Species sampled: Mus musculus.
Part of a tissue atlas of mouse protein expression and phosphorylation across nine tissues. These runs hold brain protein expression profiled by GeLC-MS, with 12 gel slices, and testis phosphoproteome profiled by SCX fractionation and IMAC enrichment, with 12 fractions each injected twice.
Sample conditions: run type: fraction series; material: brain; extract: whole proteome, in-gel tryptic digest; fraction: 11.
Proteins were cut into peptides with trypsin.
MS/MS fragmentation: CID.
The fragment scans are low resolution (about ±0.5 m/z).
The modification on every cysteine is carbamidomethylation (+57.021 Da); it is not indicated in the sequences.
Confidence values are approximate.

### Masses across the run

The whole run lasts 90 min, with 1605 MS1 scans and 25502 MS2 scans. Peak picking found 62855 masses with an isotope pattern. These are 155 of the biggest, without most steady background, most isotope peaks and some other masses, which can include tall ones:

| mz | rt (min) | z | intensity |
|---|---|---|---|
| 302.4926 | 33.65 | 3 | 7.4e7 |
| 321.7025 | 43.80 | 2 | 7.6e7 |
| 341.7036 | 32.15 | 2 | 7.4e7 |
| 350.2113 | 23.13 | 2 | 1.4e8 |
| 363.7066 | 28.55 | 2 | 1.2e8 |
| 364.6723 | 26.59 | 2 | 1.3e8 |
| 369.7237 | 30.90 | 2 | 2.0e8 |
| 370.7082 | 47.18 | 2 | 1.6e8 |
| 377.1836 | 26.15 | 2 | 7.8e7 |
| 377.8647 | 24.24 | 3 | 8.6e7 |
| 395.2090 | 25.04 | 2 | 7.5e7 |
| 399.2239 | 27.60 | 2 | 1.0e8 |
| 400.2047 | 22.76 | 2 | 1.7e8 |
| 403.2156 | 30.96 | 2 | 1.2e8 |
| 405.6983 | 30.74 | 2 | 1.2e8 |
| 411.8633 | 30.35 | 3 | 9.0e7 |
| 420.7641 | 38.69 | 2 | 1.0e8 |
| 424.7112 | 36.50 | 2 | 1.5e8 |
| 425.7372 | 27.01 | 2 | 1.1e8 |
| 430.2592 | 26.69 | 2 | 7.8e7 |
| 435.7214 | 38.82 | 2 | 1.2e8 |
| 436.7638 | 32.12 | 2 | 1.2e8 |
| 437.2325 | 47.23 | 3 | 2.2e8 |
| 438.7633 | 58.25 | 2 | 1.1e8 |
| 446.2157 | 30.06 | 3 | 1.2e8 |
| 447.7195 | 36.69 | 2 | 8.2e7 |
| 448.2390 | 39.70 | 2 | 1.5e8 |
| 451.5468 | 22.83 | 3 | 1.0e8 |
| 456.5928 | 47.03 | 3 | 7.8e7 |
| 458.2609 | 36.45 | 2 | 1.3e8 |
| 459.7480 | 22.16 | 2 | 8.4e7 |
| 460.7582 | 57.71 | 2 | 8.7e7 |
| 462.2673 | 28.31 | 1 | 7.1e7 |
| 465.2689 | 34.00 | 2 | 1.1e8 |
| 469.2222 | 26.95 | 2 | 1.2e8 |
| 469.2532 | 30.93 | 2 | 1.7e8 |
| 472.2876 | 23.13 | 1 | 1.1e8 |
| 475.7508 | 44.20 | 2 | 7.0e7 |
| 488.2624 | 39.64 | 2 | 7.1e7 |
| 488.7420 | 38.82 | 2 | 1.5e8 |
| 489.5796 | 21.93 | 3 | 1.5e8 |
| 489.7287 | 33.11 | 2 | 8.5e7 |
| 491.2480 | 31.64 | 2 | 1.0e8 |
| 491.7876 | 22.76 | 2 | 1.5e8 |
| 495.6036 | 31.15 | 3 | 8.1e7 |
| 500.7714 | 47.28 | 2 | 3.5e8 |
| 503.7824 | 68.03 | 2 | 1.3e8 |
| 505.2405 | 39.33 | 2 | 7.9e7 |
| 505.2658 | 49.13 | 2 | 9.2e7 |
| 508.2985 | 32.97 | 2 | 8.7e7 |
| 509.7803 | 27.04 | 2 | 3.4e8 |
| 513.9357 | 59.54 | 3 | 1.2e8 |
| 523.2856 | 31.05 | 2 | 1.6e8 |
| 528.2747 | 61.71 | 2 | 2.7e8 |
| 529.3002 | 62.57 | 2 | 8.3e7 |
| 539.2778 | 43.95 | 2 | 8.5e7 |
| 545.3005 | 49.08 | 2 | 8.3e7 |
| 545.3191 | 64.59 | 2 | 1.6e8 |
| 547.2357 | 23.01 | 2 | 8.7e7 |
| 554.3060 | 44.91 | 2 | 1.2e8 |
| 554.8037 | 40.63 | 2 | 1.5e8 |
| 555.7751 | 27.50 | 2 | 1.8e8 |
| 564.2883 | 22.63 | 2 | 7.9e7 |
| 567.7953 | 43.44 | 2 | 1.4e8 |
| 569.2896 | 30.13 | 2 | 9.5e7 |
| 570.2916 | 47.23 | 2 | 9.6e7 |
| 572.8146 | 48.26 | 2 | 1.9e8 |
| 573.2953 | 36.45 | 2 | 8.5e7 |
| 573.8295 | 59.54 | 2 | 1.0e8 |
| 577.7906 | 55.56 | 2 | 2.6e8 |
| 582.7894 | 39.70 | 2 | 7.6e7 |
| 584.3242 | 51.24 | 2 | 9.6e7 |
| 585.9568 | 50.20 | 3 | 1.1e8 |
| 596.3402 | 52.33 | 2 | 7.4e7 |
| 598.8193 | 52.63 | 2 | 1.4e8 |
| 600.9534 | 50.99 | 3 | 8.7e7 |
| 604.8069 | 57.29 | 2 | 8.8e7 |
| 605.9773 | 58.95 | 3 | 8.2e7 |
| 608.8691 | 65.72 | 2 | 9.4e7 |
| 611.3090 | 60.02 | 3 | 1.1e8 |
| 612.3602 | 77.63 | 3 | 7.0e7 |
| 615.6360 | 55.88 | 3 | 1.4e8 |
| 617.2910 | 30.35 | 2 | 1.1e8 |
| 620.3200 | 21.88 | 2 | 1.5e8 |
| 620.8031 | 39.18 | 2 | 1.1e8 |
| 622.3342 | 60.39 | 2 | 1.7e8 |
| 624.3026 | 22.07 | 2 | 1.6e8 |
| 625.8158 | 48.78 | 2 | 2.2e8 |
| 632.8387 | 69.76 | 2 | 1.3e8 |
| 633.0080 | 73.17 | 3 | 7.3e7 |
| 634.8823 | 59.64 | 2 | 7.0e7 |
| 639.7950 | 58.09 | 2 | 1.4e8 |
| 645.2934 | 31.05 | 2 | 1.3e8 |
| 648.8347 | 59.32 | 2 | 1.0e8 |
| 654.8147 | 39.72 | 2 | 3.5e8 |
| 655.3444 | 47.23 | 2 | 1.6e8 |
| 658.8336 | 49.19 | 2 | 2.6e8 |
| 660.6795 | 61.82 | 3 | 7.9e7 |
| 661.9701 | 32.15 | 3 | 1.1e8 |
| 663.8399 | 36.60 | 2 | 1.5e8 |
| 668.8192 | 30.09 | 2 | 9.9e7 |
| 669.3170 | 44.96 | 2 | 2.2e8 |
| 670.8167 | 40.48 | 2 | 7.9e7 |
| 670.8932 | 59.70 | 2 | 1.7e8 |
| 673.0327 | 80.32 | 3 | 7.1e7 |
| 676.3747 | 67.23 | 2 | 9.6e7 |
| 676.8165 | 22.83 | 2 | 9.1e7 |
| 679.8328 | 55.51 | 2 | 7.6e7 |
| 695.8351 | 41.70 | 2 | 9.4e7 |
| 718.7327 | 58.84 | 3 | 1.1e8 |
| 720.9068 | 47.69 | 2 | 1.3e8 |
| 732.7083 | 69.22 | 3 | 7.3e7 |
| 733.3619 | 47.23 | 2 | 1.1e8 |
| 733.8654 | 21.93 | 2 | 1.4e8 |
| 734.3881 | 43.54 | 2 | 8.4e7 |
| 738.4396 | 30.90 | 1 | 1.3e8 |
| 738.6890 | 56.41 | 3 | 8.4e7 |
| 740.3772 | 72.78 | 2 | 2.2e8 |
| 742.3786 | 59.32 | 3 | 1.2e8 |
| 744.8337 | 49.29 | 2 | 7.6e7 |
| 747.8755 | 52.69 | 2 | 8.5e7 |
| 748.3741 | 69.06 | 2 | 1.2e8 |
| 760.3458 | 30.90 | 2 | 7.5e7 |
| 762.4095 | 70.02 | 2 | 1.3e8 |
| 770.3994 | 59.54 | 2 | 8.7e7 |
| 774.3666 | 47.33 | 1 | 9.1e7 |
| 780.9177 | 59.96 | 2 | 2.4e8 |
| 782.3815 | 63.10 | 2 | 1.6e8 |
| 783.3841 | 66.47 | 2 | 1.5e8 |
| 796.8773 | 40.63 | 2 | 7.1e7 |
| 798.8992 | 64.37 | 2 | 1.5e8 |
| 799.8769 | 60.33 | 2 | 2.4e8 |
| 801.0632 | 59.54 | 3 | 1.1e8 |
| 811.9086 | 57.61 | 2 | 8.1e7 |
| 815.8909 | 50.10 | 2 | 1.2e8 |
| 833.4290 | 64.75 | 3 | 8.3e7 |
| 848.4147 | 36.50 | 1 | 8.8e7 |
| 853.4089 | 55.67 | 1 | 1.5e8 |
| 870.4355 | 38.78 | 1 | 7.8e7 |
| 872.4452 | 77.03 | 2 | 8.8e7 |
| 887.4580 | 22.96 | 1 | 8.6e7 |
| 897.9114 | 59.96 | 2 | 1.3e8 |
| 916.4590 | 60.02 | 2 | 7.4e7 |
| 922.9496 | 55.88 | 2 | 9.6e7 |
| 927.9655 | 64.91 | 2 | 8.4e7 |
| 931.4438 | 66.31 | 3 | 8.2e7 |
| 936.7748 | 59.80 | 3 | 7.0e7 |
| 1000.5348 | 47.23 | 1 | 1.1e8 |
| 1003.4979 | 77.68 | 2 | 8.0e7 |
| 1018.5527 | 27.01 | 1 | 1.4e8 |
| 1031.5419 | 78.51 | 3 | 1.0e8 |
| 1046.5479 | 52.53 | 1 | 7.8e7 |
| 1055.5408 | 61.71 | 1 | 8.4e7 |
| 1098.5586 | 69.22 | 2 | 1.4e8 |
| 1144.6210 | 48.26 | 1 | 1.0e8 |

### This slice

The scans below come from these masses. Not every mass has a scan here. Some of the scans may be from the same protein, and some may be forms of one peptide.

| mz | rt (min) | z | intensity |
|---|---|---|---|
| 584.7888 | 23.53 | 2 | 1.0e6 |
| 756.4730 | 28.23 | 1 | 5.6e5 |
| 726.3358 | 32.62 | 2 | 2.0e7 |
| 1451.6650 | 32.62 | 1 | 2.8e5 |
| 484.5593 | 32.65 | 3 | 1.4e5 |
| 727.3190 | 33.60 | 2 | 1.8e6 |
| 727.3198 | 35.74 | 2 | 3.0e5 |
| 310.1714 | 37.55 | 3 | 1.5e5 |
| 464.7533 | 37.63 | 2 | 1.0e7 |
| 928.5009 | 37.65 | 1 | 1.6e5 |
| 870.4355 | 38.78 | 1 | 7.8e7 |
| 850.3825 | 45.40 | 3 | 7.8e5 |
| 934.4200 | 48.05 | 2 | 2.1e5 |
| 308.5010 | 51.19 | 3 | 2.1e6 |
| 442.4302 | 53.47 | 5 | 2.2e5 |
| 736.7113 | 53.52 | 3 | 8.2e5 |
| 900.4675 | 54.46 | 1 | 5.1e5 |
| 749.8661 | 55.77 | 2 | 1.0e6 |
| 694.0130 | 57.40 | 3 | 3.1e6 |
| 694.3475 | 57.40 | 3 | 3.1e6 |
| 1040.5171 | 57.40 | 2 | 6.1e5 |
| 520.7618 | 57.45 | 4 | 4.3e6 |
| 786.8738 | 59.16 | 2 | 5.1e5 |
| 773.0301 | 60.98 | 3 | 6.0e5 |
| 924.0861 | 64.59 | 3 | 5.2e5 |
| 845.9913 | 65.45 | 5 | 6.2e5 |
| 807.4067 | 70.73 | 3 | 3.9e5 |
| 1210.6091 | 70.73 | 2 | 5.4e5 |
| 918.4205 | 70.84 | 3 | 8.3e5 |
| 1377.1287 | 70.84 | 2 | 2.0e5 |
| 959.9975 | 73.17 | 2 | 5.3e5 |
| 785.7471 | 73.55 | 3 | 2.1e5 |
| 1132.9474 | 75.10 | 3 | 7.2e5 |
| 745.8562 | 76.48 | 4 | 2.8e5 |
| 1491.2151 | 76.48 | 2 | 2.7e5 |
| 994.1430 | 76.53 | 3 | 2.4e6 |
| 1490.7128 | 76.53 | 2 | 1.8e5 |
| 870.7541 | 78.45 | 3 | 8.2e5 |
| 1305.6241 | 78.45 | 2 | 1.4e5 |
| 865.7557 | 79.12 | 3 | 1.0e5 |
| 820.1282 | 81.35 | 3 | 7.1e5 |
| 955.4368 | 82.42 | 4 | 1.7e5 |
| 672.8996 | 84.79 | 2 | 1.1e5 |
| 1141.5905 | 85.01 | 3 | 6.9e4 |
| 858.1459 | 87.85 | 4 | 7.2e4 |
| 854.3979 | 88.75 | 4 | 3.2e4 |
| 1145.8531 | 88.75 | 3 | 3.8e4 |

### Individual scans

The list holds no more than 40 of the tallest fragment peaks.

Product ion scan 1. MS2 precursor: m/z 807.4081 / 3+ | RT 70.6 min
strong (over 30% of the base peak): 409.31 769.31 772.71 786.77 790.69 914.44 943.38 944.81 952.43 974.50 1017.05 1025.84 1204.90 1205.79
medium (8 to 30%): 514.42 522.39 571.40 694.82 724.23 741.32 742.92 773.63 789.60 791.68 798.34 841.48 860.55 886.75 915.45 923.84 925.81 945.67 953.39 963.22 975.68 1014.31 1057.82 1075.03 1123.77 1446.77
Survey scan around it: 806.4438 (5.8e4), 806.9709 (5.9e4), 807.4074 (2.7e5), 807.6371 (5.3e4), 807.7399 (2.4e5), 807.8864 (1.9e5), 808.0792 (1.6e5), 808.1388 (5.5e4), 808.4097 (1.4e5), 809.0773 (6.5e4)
Matched peaks:
m/z 514.42: y4
m/z 571.40: y5
m/z 860.55: y8
m/z 974.50: y9
m/z 769.31: y14 2+
m/z 923.84: y17 2+
m/z 952.43: y18 2+
m/z 1025.84: y19 2+
m/z 1075.03: y20 2+
m/z 1446.77: b14
m/z 724.23: b14 2+
m/z 925.81: b18 2+
m/z 1123.77: b22 2+
m/z 975.68: y9 isotope
Top candidate: SIAVFGPIVNEGYVNSDSGPELR
Certainty: very likely, 90%
Protein: Synaptogyrin-3 (Syngr3, Q8R191)

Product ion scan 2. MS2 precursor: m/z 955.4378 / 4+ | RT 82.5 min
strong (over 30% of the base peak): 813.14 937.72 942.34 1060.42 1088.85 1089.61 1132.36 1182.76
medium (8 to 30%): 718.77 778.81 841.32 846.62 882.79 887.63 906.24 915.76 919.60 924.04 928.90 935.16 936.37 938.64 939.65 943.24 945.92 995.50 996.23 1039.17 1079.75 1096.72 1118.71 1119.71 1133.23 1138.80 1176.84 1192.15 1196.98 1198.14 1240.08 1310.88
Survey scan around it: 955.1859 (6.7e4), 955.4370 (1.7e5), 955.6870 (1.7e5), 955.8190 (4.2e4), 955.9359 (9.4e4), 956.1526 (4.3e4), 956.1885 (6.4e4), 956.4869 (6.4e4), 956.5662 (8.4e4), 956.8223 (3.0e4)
Matched peaks:
m/z 887.63: y15 2+
m/z 1060.42: y18 2+
m/z 1088.85: y19 2+
m/z 1132.36: y20 2+
m/z 924.04: y24 3+
m/z 936.37: b9
m/z 995.50: y17 2+ or y26 3+
m/z 1182.76: y21 2+ or y31 3+
Top candidate: SGQN[+0.9840]NSVFTLYELTSGEDTEDEEFHGLDEATLLR at M+1
Certainty: likely, 65%
Other possibilities: SGQ[+0.9840]NNSVFTLYELTSGEDTEDEEFHGLDEATLLR at M+1 [long shot, 15%]
Protein: Vacuolar protein-sorting-associated protein 25 (Vps25, Q9CQ80), if the peptide is right

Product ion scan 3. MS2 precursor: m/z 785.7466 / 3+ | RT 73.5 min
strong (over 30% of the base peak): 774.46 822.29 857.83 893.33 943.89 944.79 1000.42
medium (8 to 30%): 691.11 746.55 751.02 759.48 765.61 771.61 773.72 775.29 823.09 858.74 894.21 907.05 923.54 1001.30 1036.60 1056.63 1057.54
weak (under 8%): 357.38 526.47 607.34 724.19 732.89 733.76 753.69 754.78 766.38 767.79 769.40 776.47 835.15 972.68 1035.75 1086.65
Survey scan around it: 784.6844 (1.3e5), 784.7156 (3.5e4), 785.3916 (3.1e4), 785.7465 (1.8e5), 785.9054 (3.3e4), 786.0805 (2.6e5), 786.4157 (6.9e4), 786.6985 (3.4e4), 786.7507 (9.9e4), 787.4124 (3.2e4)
Matched peaks:
m/z 526.47: y4
m/z 923.54: y8
m/z 773.72: y14 2+
m/z 822.29: y15 2+
m/z 857.83: y16 2+
m/z 893.33: y17 2+
m/z 943.89: y18 2+
m/z 1000.42: y19 2+
m/z 1056.63: y20 2+
Top candidate: QDLLTAAPASEIAEGLNLHTIR plus a sodium ion in place of a proton (+21.982 Da), site not determined
Certainty: toss-up, 40%
Protein: ADP-ribosylation factor-like protein 3 (Arl3, Q9WUL7), if the peptide is right

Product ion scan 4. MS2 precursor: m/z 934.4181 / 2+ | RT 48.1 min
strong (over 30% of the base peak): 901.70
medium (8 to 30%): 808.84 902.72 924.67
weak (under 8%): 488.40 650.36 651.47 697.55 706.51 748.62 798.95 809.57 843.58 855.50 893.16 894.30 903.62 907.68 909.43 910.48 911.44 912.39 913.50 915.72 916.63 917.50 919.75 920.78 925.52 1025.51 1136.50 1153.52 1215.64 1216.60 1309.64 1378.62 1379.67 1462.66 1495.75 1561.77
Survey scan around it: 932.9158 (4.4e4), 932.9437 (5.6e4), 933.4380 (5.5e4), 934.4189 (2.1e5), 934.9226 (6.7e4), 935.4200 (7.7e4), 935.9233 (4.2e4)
Matched peaks:
m/z 706.51: y5
m/z 910.48: y7
m/z 1025.51: y8
m/z 1153.52: y9
m/z 1309.64: y11
m/z 1495.75: y13
m/z 748.62: y13 2+
m/z 798.95: y14 2+
m/z 855.50: y15 2+
m/z 843.58: b9
m/z 1462.66: b14
m/z 1561.77: b15
m/z 1136.50: y9-NH3
m/z 697.55: b8-H2O
m/z 911.44: y7 isotope
Top candidate: SALTGEGVQDGM[+15.9949]NWVCK
Certainty: near certain, 99%
Protein: ADP-ribosylation factor-like protein 3 (Arl3, Q9WUL7)

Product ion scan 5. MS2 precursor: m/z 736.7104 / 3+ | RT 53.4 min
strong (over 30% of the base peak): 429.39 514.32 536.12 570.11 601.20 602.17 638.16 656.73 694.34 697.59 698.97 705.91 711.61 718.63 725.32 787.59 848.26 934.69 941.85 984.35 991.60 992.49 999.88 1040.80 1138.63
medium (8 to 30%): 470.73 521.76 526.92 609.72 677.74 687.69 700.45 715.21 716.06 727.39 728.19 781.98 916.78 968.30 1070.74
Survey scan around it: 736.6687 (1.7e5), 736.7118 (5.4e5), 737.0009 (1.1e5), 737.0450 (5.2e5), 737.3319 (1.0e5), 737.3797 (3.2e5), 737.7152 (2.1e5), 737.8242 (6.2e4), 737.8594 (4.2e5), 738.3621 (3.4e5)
Matched peaks:
m/z 514.32: y4
m/z 601.20: y5
m/z 700.45: y6
m/z 787.59: y7
m/z 934.69: y8
m/z 991.60: y9
m/z 1138.63: y10
m/z 570.11: y10 2+
m/z 781.98: y14 2+
m/z 521.76: y14 3+
m/z 984.35: y17 2+
m/z 656.73: y17 3+
m/z 1040.80: y18 2+
m/z 694.34: y18 3+
m/z 1070.74: b9
m/z 536.12: b9 2+
m/z 609.72: b10 2+
m/z 638.16: b11 2+
m/z 711.61: b12 2+
m/z 848.26: b15 2+
m/z 916.78: b16 2+
m/z 526.92: b9-H2O 2+
m/z 992.49: y9 isotope
Top candidate: KLFQEHSSIFGFSVSHTTR
Certainty: near certain, 99%
Protein: Guanylate kinase (Guk1, Q64520)

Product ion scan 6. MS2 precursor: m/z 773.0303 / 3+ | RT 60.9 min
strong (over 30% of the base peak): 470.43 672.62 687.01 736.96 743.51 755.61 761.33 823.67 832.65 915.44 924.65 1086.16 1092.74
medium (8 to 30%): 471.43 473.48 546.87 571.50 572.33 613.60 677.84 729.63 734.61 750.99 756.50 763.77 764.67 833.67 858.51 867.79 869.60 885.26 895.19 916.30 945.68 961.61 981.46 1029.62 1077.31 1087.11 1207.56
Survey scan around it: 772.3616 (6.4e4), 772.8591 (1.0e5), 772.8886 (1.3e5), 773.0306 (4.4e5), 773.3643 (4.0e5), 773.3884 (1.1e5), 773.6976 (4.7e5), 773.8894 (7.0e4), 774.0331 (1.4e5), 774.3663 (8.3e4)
Matched peaks:
m/z 470.43: y4
m/z 571.50: y5
m/z 672.62: y6
m/z 832.65: y7
m/z 945.68: y8
m/z 473.48: y8 2+
m/z 1092.74: y9
m/z 546.87: y9 2+
m/z 613.60: b10 2+
m/z 687.01: b11 2+
m/z 743.51: b12 2+
m/z 823.67: b13 2+
m/z 924.65: b15 2+
m/z 1029.62: b17 2+
m/z 1086.16: b18 2+
m/z 1207.56: b10-H2O
m/z 677.84: b11-H2O 2+
m/z 734.61: b12-H2O 2+
m/z 915.44: b15-H2O 2+
m/z 1077.31: b18-H2O 2+
m/z 471.43: y4 isotope
m/z 833.67: y7 isotope
Top candidate: EM[+15.9949]NDM[+15.9949]KDTEVFICTTPLLK
Certainty: very likely, 90%
Protein: 5'(3')-deoxyribonucleotidase, cytosolic type (Nt5c, Q9JM14)

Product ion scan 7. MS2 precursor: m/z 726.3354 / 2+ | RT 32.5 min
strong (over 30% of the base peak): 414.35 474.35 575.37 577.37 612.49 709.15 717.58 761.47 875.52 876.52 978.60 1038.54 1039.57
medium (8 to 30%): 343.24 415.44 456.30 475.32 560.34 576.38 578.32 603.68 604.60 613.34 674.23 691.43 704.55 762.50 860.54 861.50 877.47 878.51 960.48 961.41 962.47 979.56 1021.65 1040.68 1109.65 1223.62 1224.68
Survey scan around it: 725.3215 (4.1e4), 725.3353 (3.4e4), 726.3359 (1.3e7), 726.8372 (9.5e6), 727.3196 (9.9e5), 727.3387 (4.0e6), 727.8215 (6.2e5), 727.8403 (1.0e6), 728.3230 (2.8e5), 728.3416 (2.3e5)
Matched peaks:
m/z 474.35: y4
m/z 575.37: y5
m/z 704.55: y6
m/z 761.47: y7
m/z 875.52: y8
m/z 1038.54: y9
m/z 1109.65: y10
m/z 1223.62: y11
m/z 612.49: y11 2+
m/z 343.24: b3
m/z 414.35: b4
m/z 577.37: b5
m/z 691.43: b6
m/z 877.47: b8
m/z 978.60: b9
m/z 456.30: y4-H2O
m/z 560.34: b5-NH3
m/z 960.48: b9-H2O
m/z 961.41: b9-NH3
m/z 717.58: precursor-H2O 2+
m/z 415.44: b4 isotope
m/z 475.32: y4 isotope
m/z 576.38: y5 isotope
m/z 578.32: b5 isotope
m/z 762.50: y7 isotope
m/z 876.52: y8 isotope
m/z 878.51: b8 isotope
m/z 962.47: b9-NH3 isotope
m/z 979.56: b9 isotope
m/z 1039.57: y9 isotope
m/z 1224.68: y11 isotope
Top candidate: DINAYNGETPTEK
Certainty: near certain, 99%
Protein: Peroxiredoxin-6 (Prdx6, O08709)

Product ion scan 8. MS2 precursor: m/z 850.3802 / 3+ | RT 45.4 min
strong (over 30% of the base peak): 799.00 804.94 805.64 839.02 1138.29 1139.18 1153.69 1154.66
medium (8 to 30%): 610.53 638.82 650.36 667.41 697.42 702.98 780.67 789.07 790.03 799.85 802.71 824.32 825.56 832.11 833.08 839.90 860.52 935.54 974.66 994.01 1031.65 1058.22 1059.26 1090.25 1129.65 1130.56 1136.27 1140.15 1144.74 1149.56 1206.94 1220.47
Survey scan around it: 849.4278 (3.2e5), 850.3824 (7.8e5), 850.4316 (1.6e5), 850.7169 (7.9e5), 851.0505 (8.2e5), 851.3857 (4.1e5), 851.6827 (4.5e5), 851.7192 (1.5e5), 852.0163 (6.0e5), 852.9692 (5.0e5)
Matched peaks:
m/z 610.53: y5
m/z 697.42: y6
m/z 860.52: y7
m/z 1058.22: y17 2+
m/z 1138.29: y18 2+
m/z 1206.94: y19 2+
m/z 804.94: y19 3+
m/z 824.32: b6
m/z 789.07: b12 2+
m/z 1153.69: b18 2+
Top candidate: HHCEPYTSFCQEIYSHTKPK
Certainty: very likely, 90%
Protein: MICOS complex subunit Mic26 (Apoo, Q9DCZ4)

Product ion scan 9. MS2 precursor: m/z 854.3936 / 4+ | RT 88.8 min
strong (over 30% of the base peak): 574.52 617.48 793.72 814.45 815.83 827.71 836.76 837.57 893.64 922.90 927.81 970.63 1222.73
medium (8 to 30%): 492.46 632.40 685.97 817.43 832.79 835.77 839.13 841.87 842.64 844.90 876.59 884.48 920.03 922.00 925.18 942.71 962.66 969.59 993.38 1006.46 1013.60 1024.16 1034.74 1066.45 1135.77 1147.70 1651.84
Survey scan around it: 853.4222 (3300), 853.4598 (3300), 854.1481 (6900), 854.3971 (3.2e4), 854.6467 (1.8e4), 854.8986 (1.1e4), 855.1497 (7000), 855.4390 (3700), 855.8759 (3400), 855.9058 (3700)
Matched peaks:
m/z 492.46: y4
m/z 793.72: y7
m/z 632.40: y11 2+
m/z 836.76: y14 2+
m/z 893.64: y15 2+
m/z 993.38: y17 2+
m/z 617.48: b5
m/z 842.64: b7
m/z 970.63: b8
m/z 815.83: b14 2+
m/z 942.71: a8
Top candidate: DIEQMPQQPTYVQALFDFDPQ[+0.9840]EDGELGFR
Certainty: toss-up, 55%
Other possibilities: DIEQMPQQPTYVQ[+0.9840]ALFDFDPQEDGELGFR [long shot, 10%]; DIEQMPQQPTYVQALFDFDPQEDGELGFR at M+1 [long shot, 10%]
Protein: Growth factor receptor-bound protein 2 (Grb2, Q60631), if the peptide is right

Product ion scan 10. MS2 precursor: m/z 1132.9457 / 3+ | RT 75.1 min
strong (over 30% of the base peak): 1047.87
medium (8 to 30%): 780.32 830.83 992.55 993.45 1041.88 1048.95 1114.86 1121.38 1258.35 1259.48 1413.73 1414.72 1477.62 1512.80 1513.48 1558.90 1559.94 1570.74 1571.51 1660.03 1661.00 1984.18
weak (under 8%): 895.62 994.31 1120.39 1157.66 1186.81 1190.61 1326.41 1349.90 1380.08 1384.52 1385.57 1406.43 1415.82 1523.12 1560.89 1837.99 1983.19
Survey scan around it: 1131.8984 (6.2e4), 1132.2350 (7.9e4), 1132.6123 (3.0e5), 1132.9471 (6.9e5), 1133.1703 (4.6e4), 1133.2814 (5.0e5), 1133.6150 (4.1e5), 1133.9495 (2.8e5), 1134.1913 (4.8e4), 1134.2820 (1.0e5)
Matched peaks:
m/z 1349.90: y12
m/z 1559.94: y14
m/z 1984.18: y18
m/z 992.55: y18 2+
m/z 1570.74: y29 2+
m/z 1047.87: y29 3+
m/z 1413.73: b14
m/z 1837.99: b18
m/z 1385.57: b26 2+
m/z 1477.62: b28 2+
m/z 1512.80: b29 2+
m/z 1414.72: b14 isotope
m/z 1560.89: y14 isotope
Top candidate: GAKPPSVEDGFQTVPLITPLEVN[+0.9840]HLQLAAPEK
Certainty: toss-up, 50%
Other possibilities: GAKPPSVEDGFQTVPLITPLEVNHLQLAAPEK at M+1 [long shot, 20%]; GAKPPSVEDGFQTVPLITPLEVNHLQ[+0.9840]LAAPEK [long shot, 15%]
Protein: Neuronal vesicle trafficking-associated protein 2 (Nsg2, P47759)

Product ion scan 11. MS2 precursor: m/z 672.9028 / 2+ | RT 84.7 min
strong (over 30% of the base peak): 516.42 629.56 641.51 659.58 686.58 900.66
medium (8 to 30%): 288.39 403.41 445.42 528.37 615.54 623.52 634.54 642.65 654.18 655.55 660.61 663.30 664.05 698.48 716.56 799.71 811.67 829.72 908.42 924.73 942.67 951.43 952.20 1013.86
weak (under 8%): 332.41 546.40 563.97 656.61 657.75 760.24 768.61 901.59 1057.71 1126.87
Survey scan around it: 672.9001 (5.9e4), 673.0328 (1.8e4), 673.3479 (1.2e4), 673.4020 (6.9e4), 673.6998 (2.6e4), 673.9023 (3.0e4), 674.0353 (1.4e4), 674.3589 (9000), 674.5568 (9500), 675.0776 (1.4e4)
Matched peaks:
m/z 288.39: y2
m/z 403.41: y3
m/z 516.42: y4
m/z 629.56: y5
m/z 686.58: y6
m/z 799.71: y7
m/z 900.66: y8
m/z 1013.86: y9
m/z 1126.87: y10
m/z 563.97: y10 2+
m/z 332.41: b3
m/z 445.42: b4
m/z 546.40: b5
m/z 659.58: b6
m/z 716.56: b7
m/z 829.72: b8
m/z 942.67: b9
m/z 1057.71: b10
m/z 528.37: b5-H2O
m/z 641.51: b6-H2O
m/z 698.48: b7-H2O
m/z 811.67: b8-H2O
m/z 924.73: b9-H2O
m/z 664.05: precursor-H2O 2+
m/z 642.65: b6-H2O isotope
m/z 660.61: b6 isotope
m/z 901.59: y8 isotope
Top candidate: SMLLTLGLIDLR
Certainty: near certain, 99%
Protein: ATP synthase mitochondrial F1 complex assembly factor 2 (Atpaf2, Q91YY4)

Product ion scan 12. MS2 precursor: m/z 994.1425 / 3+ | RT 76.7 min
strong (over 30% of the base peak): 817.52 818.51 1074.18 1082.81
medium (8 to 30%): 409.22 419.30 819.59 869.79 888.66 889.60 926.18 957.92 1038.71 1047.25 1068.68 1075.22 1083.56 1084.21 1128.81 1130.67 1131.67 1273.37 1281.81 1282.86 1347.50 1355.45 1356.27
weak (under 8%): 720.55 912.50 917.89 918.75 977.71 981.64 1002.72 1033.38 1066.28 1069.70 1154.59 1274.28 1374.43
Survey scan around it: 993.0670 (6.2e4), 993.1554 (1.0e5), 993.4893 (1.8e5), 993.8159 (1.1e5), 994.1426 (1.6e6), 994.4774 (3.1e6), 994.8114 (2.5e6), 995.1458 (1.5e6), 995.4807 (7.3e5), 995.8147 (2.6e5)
Matched peaks:
m/z 419.30: y3
m/z 720.55: y6
m/z 817.52: y7
m/z 409.22: y7 2+
m/z 888.66: y8
m/z 1002.72: y9
m/z 1130.67: y10
m/z 912.50: b7
m/z 1068.68: b9
m/z 869.79: b14 2+
m/z 926.18: b15 2+
m/z 1047.25: b17 2+
m/z 1082.81: b18 2+
m/z 1281.81: b22 2+
m/z 1355.45: b23 2+
m/z 818.51: y7 isotope
m/z 889.60: y8 isotope
m/z 1069.70: b9 isotope
Top candidate: VDHFVQWGVDNYNYLQNAPPGFFPR
Certainty: very likely, 90%
Protein: MICOS complex subunit Mic26 (Apoo, Q9DCZ4)

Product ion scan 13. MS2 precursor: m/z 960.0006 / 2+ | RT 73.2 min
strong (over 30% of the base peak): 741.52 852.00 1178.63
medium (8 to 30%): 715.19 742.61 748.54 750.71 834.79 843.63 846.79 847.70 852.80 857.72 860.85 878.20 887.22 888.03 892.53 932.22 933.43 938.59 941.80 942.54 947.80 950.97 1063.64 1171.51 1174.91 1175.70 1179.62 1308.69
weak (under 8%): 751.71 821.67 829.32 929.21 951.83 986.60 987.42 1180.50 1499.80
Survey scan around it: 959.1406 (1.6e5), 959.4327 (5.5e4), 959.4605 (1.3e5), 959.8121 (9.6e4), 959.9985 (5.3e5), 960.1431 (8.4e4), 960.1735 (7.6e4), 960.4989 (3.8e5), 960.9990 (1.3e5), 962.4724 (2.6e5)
Matched peaks: no assignments
Top candidate: none found

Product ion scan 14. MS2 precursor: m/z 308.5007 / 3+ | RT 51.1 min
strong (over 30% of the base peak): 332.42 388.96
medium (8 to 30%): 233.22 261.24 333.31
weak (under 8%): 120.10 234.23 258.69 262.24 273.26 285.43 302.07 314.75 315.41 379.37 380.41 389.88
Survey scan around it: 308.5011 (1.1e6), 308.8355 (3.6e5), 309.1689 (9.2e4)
Matched peaks: no assignments
Top candidate: no peptide assigned

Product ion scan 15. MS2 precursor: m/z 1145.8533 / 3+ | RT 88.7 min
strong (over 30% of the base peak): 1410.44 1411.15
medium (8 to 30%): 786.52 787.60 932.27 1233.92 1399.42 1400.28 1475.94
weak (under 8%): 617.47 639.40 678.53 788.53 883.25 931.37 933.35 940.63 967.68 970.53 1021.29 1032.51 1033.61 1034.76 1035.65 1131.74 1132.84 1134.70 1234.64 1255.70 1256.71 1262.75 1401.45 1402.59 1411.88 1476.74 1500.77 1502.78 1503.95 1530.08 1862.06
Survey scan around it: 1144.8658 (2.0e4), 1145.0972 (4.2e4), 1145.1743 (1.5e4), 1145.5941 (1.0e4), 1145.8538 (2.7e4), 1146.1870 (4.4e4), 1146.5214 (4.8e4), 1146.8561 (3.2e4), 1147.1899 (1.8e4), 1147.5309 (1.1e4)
Matched peaks:
m/z 678.53: y6
m/z 1262.75: y11
m/z 1134.70: y19 2+
m/z 1233.92: y21 2+
m/z 1410.44: y24 2+
m/z 1475.94: y25 2+
m/z 617.47: b5
m/z 970.53: b8
m/z 1032.51: y9-H2O
m/z 1033.61: y9-NH3
m/z 1399.42: b24-H2O 2+
Top candidate: DIEQMPQQPTYVQALFDFDPQEDGELGFR + a sodium ion in place of a proton (+21.982 Da) (site open)
Certainty: toss-up, 40%
Protein: Growth factor receptor-bound protein 2 (Grb2, Q60631), if the peptide is right

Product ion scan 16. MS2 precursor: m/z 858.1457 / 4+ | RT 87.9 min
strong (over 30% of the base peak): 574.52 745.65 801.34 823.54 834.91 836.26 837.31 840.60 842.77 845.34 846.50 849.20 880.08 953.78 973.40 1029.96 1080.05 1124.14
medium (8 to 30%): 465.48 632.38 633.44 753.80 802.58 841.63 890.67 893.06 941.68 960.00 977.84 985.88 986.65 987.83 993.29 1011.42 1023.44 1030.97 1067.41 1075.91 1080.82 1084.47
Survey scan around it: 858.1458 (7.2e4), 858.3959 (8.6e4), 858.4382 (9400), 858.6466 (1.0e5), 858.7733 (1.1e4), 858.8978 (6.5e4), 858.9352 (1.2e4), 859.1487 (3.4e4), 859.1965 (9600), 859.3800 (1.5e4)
Matched peaks:
m/z 574.52: y10 2+
m/z 836.26: y14 2+
m/z 893.06: y15 2+
m/z 633.44: b5
m/z 823.54: b14 2+
m/z 880.08: b15 2+
m/z 953.78: b16 2+
m/z 1011.42: b17 2+
m/z 1084.47: b18 2+
Top candidate: DIEQM[+15.9949]PQQPTYVQALFDFDPQEDGELGFR
Certainty: toss-up, 60%
Protein: Growth factor receptor-bound protein 2 (Grb2, Q60631), if the peptide is right

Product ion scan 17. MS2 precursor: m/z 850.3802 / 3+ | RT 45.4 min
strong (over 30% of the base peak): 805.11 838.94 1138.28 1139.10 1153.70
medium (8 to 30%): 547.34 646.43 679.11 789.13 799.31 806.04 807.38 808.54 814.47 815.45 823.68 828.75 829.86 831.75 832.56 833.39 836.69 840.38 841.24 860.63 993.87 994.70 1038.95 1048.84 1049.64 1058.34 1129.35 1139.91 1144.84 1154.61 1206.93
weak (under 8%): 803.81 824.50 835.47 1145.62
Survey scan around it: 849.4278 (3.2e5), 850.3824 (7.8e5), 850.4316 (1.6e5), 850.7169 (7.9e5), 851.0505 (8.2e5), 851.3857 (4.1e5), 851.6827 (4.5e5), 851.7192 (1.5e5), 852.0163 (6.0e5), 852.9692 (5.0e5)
The same precursor as scan 8 and at about the same time. Recurring here: scan 8's b12 2+, b18 2+, y7, y17 2+, y18 2+, y19 2+ and y19 3+.
Matched peaks:
m/z 860.63: y7
m/z 993.87: y16 2+
m/z 1058.34: y17 2+
m/z 1138.28: y18 2+
m/z 1206.93: y19 2+
m/z 805.11: y19 3+
m/z 789.13: b12 2+
m/z 1038.95: b16 2+
m/z 1153.70: b18 2+
m/z 803.81: y13-H2O 2+
Top candidate: HHCEPYTSFCQEIYSHTKPK
Certainty: very likely, 90%
Protein: MICOS complex subunit Mic26 (Apoo, Q9DCZ4)

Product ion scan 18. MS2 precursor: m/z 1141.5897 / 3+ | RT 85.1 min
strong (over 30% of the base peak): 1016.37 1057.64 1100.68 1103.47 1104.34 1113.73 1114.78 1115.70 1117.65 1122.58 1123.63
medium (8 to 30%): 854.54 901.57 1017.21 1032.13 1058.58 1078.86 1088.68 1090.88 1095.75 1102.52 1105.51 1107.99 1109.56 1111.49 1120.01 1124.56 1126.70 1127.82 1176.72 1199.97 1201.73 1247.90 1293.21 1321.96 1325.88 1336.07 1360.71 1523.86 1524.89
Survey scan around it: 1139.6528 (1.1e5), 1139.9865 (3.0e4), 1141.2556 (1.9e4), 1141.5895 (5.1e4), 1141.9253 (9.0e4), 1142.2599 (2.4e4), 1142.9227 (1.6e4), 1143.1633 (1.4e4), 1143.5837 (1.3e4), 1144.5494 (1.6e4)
Matched peaks: no assignments
Top candidate: no peptide assigned

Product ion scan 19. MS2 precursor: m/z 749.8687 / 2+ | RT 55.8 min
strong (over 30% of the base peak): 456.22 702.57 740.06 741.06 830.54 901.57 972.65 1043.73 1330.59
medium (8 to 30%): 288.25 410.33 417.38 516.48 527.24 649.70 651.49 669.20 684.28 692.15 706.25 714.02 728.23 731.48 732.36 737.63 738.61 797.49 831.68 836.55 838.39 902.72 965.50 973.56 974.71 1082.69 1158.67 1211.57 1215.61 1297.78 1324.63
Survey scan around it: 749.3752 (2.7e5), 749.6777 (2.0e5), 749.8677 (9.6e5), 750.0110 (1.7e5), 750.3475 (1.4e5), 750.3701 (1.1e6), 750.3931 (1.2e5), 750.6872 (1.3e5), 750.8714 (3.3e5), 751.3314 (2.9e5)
Matched peaks:
m/z 288.25: y2
m/z 417.38: y3
m/z 516.48: y4
m/z 702.57: y5
m/z 830.54: y6
m/z 901.57: y7
m/z 972.65: y8
m/z 1043.73: y9
m/z 1158.67: y10
m/z 1215.61: y11
m/z 1330.59: y12
m/z 456.22: b5
m/z 527.24: b6
m/z 669.20: b8
m/z 797.49: b9
m/z 1082.69: b11
m/z 1211.57: b12
m/z 1324.63: b13
m/z 651.49: b8-H2O
m/z 965.50: b10-H2O
m/z 831.68: y6 isotope
m/z 902.72: y7 isotope
m/z 973.56: y8 isotope
Top candidate: PADGDAAAQWVEIR
Certainty: near certain, 99%
Protein: D-aminoacyl-tRNA deacylase 2 (Dtd2, Q8BHA3)

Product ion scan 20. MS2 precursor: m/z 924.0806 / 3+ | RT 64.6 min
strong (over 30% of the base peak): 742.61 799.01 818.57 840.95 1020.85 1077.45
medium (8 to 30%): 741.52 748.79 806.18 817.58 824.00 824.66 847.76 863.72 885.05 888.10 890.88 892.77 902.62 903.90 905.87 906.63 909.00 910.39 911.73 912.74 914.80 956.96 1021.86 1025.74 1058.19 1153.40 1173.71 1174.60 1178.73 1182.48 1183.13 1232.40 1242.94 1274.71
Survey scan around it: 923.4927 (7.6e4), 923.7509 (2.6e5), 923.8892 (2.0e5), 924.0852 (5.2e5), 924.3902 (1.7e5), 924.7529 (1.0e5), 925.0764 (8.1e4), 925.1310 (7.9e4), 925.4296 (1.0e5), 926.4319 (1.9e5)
Matched peaks:
m/z 910.39: y7
m/z 1153.40: y9
m/z 799.01: y14 2+
m/z 890.88: y16 2+
m/z 1058.19: y19 2+
m/z 1178.73: y21 2+
m/z 1242.94: y22 2+
m/z 1183.13: b21 2+
Top candidate: VWQ[+0.9840]IQSCSALTGEGVQDGM[+15.9949]NWVCK
Certainty: long shot, 25%
Other possibilities: VWQIQ[+0.9840]SCSALTGEGVQDGM[+15.9949]NWVCK [long shot, 25%]; VWQIQSCSALTGEGVQDGM[+15.9949]NWVCK at M+1 [long shot, 20%]; VWQIQSCSALTGEGVQ[+0.9840]DGM[+15.9949]NWVCK [long shot, 5%]
Protein: ADP-ribosylation factor-like protein 3 (Arl3, Q9WUL7), if the peptide is right

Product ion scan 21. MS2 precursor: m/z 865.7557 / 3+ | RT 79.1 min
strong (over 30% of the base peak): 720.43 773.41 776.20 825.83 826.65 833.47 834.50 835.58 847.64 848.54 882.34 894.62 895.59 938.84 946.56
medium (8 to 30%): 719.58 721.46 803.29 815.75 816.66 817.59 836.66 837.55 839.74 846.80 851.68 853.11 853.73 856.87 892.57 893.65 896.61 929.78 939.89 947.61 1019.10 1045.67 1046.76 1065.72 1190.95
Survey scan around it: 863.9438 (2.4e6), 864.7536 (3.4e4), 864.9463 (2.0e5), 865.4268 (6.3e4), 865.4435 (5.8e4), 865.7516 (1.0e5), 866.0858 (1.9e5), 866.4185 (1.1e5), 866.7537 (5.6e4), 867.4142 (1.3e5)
Matched peaks:
m/z 720.43: y6
m/z 833.47: y7
m/z 946.56: y8
m/z 1045.67: y9
m/z 719.58: b13 2+
m/z 776.20: b14 2+
m/z 825.83: b15 2+
m/z 882.34: b16 2+
m/z 938.84: b17 2+
m/z 721.46: y6 isotope
m/z 834.50: y7 isotope
m/z 947.61: y8 isotope
Top candidate: TDMESSKEPGLFDLVIIN[+0.9840]DDLDK
Certainty: toss-up, 50%
Protein: Guanylate kinase (Guk1, Q64520), if the peptide is right

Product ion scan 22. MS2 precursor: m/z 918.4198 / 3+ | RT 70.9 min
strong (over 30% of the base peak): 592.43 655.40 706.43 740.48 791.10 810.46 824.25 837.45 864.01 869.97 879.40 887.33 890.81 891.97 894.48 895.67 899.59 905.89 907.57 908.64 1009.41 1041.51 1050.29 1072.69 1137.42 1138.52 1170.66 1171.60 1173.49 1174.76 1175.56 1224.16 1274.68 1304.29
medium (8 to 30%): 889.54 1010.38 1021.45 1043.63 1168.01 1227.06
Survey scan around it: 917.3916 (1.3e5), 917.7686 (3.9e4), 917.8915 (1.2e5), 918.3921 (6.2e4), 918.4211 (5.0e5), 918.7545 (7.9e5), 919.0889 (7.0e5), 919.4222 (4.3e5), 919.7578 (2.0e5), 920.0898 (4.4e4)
Matched peaks:
m/z 592.43: y4
m/z 706.43: y5
m/z 837.45: y6
m/z 894.48: y7
m/z 1009.41: y8
m/z 1137.42: y9
m/z 740.48: y13 2+
m/z 791.10: y14 2+
m/z 1050.29: y19 2+
m/z 1170.66: y21 2+
m/z 655.40: b5
m/z 1173.49: b10
m/z 1274.68: b11
m/z 1174.76: b21 2+
m/z 1224.16: b22 2+
m/z 1304.29: b23 2+
m/z 1043.63: b9-NH3
m/z 1010.38: y8 isotope
m/z 1138.52: y9 isotope
Top candidate: VWQIQSCSALTGEGVQDGMNWVCK
Certainty: very likely, 90%
Protein: ADP-ribosylation factor-like protein 3 (Arl3, Q9WUL7)

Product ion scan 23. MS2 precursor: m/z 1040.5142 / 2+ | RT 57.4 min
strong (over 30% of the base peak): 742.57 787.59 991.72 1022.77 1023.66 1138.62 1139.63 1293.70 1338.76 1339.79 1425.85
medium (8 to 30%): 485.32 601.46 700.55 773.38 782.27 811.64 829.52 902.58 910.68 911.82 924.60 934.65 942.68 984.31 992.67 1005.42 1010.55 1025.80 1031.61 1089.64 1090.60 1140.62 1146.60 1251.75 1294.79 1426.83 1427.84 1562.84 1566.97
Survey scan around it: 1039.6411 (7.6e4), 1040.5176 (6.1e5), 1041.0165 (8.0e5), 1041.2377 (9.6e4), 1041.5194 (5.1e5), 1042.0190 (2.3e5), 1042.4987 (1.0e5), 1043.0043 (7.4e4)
Relative to scan 5, the neutral mass is about 128.10 Da lighter. The peaks in common include that scan's y5, y6, y7, y8, y9, y10, y14 2+ and y17 2+. Moved by the same mass: that scan's b9 to 942.68 (b8 here).
Matched peaks:
m/z 601.46: y5
m/z 700.55: y6
m/z 787.59: y7
m/z 934.65: y8
m/z 991.72: y9
m/z 1138.62: y10
m/z 1251.75: y11
m/z 1338.76: y12
m/z 1425.85: y13
m/z 1562.84: y14
m/z 782.27: y14 2+
m/z 910.68: y16 2+
m/z 984.31: y17 2+
m/z 742.57: b6
m/z 829.52: b7
m/z 942.68: b8
m/z 1089.64: b9
m/z 1146.60: b10
m/z 1293.70: b11
m/z 1566.97: b14
m/z 811.64: b7-H2O
m/z 924.60: b8-H2O
m/z 1031.61: precursor-H2O 2+
m/z 992.67: y9 isotope
m/z 1090.60: b9 isotope
m/z 1139.63: y10 isotope
m/z 1294.79: b11 isotope
m/z 1339.79: y12 isotope
m/z 1426.83: y13 isotope
Top candidate: LFQEHSSIFGFSVSHTTR
Certainty: near certain, 99%
Protein: Guanylate kinase (Guk1, Q64520)

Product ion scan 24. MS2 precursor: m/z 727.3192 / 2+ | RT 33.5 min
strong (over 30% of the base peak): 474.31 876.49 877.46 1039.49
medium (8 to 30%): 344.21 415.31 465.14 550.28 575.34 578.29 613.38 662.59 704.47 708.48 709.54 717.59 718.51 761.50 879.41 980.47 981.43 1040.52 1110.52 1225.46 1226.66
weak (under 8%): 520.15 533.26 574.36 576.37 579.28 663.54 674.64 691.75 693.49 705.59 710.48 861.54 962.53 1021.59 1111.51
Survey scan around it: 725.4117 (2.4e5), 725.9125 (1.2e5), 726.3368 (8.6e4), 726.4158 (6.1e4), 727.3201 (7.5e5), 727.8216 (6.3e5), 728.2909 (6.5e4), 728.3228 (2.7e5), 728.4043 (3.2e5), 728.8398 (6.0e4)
Against scan 7, this peptide measures about 1.97 Da heavier. The peaks in common include scan 7's y4, y5, y6 and y7.
Matched peaks:
m/z 474.31: y4
m/z 575.34: y5
m/z 704.47: y6
m/z 761.50: y7
m/z 876.49: y8
m/z 1039.49: y9
m/z 520.15: y9 2+
m/z 1110.52: y10
m/z 1225.46: y11
m/z 613.38: y11 2+
m/z 344.21: b3
m/z 415.31: b4
m/z 578.29: b5
m/z 693.49: b6
m/z 879.41: b8
m/z 980.47: b9
m/z 1021.59: y9-H2O
m/z 962.53: b9-H2O
m/z 550.28: a5
m/z 718.51: precursor-H2O 2+
m/z 576.37: y5 isotope
m/z 579.28: b5 isotope
m/z 877.46: y8 isotope
m/z 981.43: b9 isotope
m/z 1040.52: y9 isotope
m/z 1111.51: y10 isotope
Top candidate: DIN[+0.9840]AYN[+0.9840]GETPTEK
Certainty: near certain, 98%
Protein: Peroxiredoxin-6 (Prdx6, O08709)

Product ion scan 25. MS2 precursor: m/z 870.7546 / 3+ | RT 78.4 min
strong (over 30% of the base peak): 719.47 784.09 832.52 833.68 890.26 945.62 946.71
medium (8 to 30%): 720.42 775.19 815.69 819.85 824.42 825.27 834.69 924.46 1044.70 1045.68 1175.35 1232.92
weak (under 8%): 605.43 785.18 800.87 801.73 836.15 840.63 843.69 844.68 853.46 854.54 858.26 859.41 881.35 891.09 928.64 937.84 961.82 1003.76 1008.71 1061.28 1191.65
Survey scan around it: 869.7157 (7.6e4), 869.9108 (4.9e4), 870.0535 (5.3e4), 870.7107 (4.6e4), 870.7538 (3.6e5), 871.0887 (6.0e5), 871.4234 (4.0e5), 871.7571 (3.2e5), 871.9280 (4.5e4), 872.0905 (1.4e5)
Matched peaks:
m/z 605.43: y5
m/z 719.47: y6
m/z 832.52: y7
m/z 945.62: y8
m/z 1044.70: y9
m/z 924.46: b8
m/z 1191.65: b11
m/z 784.09: b14 2+
m/z 833.68: b15 2+
m/z 890.26: b16 2+
m/z 946.71: b17 2+
m/z 1003.76: b18 2+
m/z 1061.28: b19 2+
m/z 1175.35: b21 2+
m/z 1232.92: b22 2+
m/z 928.64: y8-NH3
m/z 775.19: b14-H2O 2+
m/z 824.42: b15-H2O 2+
m/z 720.42: y6 isotope
m/z 1045.68: y9 isotope
Top candidate: TDM[+15.9949]ESSKEPGLFDLVIINDDLDK
Certainty: very likely, 90%
Protein: Guanylate kinase (Guk1, Q64520)

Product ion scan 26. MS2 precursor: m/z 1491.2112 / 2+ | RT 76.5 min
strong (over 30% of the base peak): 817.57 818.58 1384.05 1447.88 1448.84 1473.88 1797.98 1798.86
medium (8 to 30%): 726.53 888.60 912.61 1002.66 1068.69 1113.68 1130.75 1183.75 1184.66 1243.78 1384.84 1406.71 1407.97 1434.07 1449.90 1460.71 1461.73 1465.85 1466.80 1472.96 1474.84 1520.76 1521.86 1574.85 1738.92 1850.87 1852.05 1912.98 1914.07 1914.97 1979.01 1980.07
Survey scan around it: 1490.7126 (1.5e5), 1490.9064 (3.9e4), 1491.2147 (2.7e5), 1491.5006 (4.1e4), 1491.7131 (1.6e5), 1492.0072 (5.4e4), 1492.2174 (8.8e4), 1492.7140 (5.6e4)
Matched peaks:
m/z 817.57: y7
m/z 888.60: y8
m/z 1002.66: y9
m/z 1130.75: y10
m/z 1243.78: y11
m/z 1406.71: y12
m/z 1520.76: y13
m/z 1797.98: y15
m/z 1912.98: y16
m/z 1384.05: y23 2+
m/z 726.53: b6
m/z 912.61: b7
m/z 1068.69: b9
m/z 1183.75: b10
m/z 1460.71: b12
m/z 1574.85: b13
m/z 1850.87: b15
m/z 1979.01: b16
m/z 1113.68: y10-NH3
m/z 818.58: y7 isotope
m/z 1184.66: b10 isotope
m/z 1521.86: y13 isotope
m/z 1798.86: y15 isotope
m/z 1852.05: b15 isotope
m/z 1914.07: y16 isotope
m/z 1980.07: b16 isotope
Top candidate: VDHFVQWGVDNYNYLQNAPPGFFPR at M+1
Certainty: very likely, 95%
Protein: MICOS complex subunit Mic26 (Apoo, Q9DCZ4)

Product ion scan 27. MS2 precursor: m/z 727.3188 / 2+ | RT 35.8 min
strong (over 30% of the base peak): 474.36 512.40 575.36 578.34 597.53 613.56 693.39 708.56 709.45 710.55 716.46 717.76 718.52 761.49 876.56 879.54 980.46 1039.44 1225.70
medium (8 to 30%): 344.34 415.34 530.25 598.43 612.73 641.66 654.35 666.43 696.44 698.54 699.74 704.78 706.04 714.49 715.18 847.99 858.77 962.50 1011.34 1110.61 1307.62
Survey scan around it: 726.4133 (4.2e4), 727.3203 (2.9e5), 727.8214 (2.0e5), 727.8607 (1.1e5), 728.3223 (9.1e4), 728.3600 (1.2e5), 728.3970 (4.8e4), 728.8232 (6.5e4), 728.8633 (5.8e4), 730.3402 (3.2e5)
Same precursor as scan 24, but 2 min later. Recurring here: that scan's y4, y5, y7, y8, y9, y10, y11 and y11 2+.
Matched peaks:
m/z 474.36: y4
m/z 575.36: y5
m/z 761.49: y7
m/z 876.56: y8
m/z 1039.44: y9
m/z 1110.61: y10
m/z 1225.70: y11
m/z 613.56: y11 2+
m/z 344.34: b3
m/z 415.34: b4
m/z 578.34: b5
m/z 693.39: b6
m/z 879.54: b8
m/z 980.46: b9
m/z 1307.62: b12
m/z 962.50: b9-H2O
m/z 718.52: precursor-H2O 2+
Top candidate: DIN[+0.9840]AYN[+0.9840]GETPTEK
Certainty: very likely, 95%
Protein: Peroxiredoxin-6 (Prdx6, O08709)

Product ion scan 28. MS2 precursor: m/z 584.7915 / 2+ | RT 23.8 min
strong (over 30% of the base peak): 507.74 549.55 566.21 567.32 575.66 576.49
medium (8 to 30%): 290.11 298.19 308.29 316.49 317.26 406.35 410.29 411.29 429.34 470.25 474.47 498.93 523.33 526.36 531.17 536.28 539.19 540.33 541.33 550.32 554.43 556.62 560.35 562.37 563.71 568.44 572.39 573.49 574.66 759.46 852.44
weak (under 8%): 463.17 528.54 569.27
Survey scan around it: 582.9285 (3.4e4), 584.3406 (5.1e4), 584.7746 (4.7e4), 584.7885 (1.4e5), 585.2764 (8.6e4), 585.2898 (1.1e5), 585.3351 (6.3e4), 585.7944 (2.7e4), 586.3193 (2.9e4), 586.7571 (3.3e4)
Matched peaks:
m/z 317.26: y3
m/z 560.35: y6
m/z 759.46: y8
m/z 507.74: y11 2+
m/z 536.28: y12 2+
m/z 410.29: b5
m/z 852.44: b10
m/z 463.17: b6-H2O
m/z 575.66: precursor-H2O 2+
Top candidate: PGPGTAQAGDAAR
Certainty: likely, 70%
Protein: Synaptogyrin-3 (Syngr3, Q8R191), if the peptide is right

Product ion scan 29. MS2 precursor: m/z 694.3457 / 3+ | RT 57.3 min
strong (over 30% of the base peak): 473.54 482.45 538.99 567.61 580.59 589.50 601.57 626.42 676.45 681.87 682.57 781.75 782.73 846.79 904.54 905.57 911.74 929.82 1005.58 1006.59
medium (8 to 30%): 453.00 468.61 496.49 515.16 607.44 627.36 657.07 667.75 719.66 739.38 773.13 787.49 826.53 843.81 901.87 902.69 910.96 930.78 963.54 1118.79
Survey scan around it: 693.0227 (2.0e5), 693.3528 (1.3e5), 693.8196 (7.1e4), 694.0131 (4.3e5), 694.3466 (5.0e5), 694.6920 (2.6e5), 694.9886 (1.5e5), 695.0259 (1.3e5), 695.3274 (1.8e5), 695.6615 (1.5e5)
Matched peaks:
m/z 787.49: y7
m/z 496.49: y9 2+
m/z 626.42: y11 2+
m/z 781.75: y14 2+
m/z 846.79: y15 2+
m/z 910.96: y16 2+
m/z 773.13: y14-H2O 2+
m/z 843.81: b15-H2O 2+
Top candidate: LFQ[+0.9840]EHSSIFGFSVSHTTR
Certainty: long shot, 25%
Other possibilities: LFQEHSSIFGFSVSHTTR at M+1 [long shot, 5%]
Protein: Guanylate kinase (Guk1, Q64520), if the peptide is right

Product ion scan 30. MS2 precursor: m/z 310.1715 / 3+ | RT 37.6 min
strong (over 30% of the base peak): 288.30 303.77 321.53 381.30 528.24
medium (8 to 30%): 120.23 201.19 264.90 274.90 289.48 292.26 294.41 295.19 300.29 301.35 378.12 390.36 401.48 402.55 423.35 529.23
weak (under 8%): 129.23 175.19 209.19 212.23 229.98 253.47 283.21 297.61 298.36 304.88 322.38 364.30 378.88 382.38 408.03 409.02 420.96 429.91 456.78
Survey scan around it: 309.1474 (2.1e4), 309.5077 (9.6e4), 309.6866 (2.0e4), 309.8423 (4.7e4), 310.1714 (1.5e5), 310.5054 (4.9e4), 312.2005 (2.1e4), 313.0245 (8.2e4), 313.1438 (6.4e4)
Matched peaks:
m/z 175.19: y1
m/z 288.30: y2
m/z 401.48: y3
m/z 274.90: y4 2+
m/z 381.30: b4
m/z 528.24: b5
m/z 264.90: b5 2+
m/z 321.53: b6 2+
m/z 378.12: b7 2+
m/z 292.26: b3-H2O
m/z 120.23: immonium F
m/z 382.38: b4 isotope
m/z 402.55: y3 isotope
m/z 529.23: b5 isotope
Top candidate: HDGAFLIR
Certainty: very likely, 95%
Protein: Growth factor receptor-bound protein 2 (Grb2, Q60631)

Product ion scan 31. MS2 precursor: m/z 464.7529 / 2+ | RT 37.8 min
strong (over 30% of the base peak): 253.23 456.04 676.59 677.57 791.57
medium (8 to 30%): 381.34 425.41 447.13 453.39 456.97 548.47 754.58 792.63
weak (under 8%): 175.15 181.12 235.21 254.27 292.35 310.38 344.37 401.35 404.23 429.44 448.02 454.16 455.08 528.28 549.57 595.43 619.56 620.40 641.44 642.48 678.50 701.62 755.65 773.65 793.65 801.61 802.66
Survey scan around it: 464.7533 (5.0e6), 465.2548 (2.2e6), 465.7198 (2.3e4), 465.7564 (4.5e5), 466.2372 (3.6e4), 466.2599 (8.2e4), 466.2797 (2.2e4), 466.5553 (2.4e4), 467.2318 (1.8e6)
The same neutral mass as scan 30, in a different charge state and at about the same time. Recurring here: scan 30's b4, b5, y1 and y3.
Matched peaks:
m/z 175.15: y1
m/z 401.35: y3
m/z 548.47: y4
m/z 619.56: y5
m/z 676.59: y6
m/z 791.57: y7
m/z 253.23: b2
m/z 381.34: b4
m/z 528.28: b5
m/z 641.44: b6
m/z 754.58: b7
m/z 235.21: b2-H2O
m/z 292.35: b3-H2O
m/z 456.04: precursor-H2O 2+
m/z 549.57: y4 isotope
m/z 620.40: y5 isotope
m/z 642.48: b6 isotope
m/z 677.57: y6 isotope
m/z 755.65: b7 isotope
m/z 792.63: y7 isotope
Top candidate: HDGAFLIR
Certainty: near certain, 99%
Protein: Growth factor receptor-bound protein 2 (Grb2, Q60631)

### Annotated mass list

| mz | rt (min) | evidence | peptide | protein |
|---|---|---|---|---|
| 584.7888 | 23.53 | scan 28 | PGPGTAQAGDAAR (uncertain) | Syngr3, if the peptide is right |
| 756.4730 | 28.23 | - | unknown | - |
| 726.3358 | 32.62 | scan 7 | DINAYNGETPTEK | Prdx6 |
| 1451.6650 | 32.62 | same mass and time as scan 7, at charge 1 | DINAYNGETPTEK | Prdx6 |
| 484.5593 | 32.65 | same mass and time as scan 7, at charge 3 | DINAYNGETPTEK | Prdx6 |
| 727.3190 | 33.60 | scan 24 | DIN[+0.9840]AYN[+0.9840]GETPTEK | Prdx6 |
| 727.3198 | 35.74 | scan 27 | DIN[+0.9840]AYN[+0.9840]GETPTEK | Prdx6 |
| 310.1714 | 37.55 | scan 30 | HDGAFLIR | Grb2 |
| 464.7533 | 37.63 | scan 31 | HDGAFLIR | Grb2 |
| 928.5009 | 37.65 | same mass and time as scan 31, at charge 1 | HDGAFLIR | Grb2 |
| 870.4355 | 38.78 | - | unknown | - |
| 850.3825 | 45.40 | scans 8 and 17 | HHCEPYTSFCQEIYSHTKPK | Apoo |
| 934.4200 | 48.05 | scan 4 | SALTGEGVQDGM[+15.9949]NWVCK | Arl3 |
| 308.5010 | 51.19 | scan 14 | unknown | - |
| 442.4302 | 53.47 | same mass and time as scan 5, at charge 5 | KLFQEHSSIFGFSVSHTTR | Guk1 |
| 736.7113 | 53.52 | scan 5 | KLFQEHSSIFGFSVSHTTR | Guk1 |
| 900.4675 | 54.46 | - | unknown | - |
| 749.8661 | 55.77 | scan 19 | PADGDAAAQWVEIR | Dtd2 |
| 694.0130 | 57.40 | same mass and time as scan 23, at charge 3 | LFQEHSSIFGFSVSHTTR | Guk1 |
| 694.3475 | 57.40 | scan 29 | LFQ[+0.9840]EHSSIFGFSVSHTTR (only a guess) | Guk1, if the peptide is right |
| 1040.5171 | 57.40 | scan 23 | LFQEHSSIFGFSVSHTTR | Guk1 |
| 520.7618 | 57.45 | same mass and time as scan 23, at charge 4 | LFQEHSSIFGFSVSHTTR | Guk1 |
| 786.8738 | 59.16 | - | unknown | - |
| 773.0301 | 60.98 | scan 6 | EM[+15.9949]NDM[+15.9949]KDTEVFICTTPLLK | Nt5c |
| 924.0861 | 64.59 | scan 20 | VWQ[+0.9840]IQSCSALTGEGVQDGM[+15.9949]NWVCK (only a guess) | Arl3, if the peptide is right |
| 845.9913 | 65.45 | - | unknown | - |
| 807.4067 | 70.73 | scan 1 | SIAVFGPIVNEGYVNSDSGPELR | Syngr3 |
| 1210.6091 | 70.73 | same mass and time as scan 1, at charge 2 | SIAVFGPIVNEGYVNSDSGPELR | Syngr3 |
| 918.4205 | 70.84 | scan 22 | VWQIQSCSALTGEGVQDGMNWVCK | Arl3 |
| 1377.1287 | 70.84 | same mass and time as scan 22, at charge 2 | VWQIQSCSALTGEGVQDGMNWVCK | Arl3 |
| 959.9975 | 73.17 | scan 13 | unknown | - |
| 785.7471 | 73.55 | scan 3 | QDLLTAAPASEIAEGLNLHTIR with a sodium ion in place of a proton (+21.982 Da) (unlocalised) (only a guess) | Arl3, if the peptide is right |
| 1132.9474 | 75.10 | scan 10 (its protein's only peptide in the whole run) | GAKPPSVEDGFQTVPLITPLEVN[+0.9840]HLQLAAPEK (uncertain) | Nsg2 (rests on one peptide) |
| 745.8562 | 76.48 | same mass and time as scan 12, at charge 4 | VDHFVQWGVDNYNYLQNAPPGFFPR | Apoo |
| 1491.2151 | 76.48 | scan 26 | VDHFVQWGVDNYNYLQNAPPGFFPR at M+1 | Apoo |
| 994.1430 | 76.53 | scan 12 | VDHFVQWGVDNYNYLQNAPPGFFPR | Apoo |
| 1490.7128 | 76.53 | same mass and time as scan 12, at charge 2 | VDHFVQWGVDNYNYLQNAPPGFFPR | Apoo |
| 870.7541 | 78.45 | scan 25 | TDM[+15.9949]ESSKEPGLFDLVIINDDLDK | Guk1 |
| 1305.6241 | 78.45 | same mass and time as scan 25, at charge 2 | TDM[+15.9949]ESSKEPGLFDLVIINDDLDK | Guk1 |
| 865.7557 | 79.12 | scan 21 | TDMESSKEPGLFDLVIIN[+0.9840]DDLDK (only a guess) | Guk1, if the peptide is right |
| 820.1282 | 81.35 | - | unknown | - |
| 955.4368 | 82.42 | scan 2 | SGQN[+0.9840]NSVFTLYELTSGEDTEDEEFHGLDEATLLR at M+1 (uncertain) | Vps25, if the peptide is right |
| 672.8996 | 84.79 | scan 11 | SMLLTLGLIDLR | Atpaf2 |
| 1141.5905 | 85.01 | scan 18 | unknown | - |
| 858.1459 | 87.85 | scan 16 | DIEQM[+15.9949]PQQPTYVQALFDFDPQEDGELGFR (uncertain) | Grb2, if the peptide is right |
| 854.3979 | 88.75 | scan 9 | DIEQMPQQPTYVQALFDFDPQ[+0.9840]EDGELGFR (uncertain) | Grb2, if the peptide is right |
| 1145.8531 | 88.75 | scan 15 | DIEQMPQQPTYVQALFDFDPQEDGELGFR with a sodium ion in place of a proton (+21.982 Da) (unlocalised) (only a guess) | Grb2, if the peptide is right |

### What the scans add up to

- Scans 4 and 22: 2 peptides of ADP-ribosylation factor-like protein 3 (Arl3, Q9WUL7). These scans cover residues 152-175 of its 182 residues. Scans 3 and 20 may belong here too.
- Scans 5, 23 and 25: 3 peptides of Guanylate kinase (Guk1, Q64520). These scans cover residues 23-41 and 154-176 of its 198 residues. Scans 21 and 29 may belong here too.
- Scans 8, 12, 17 and 26: 2 peptides of MICOS complex subunit Mic26 (Apoo, Q9DCZ4). These scans cover residues 69-113 of its 198 residues.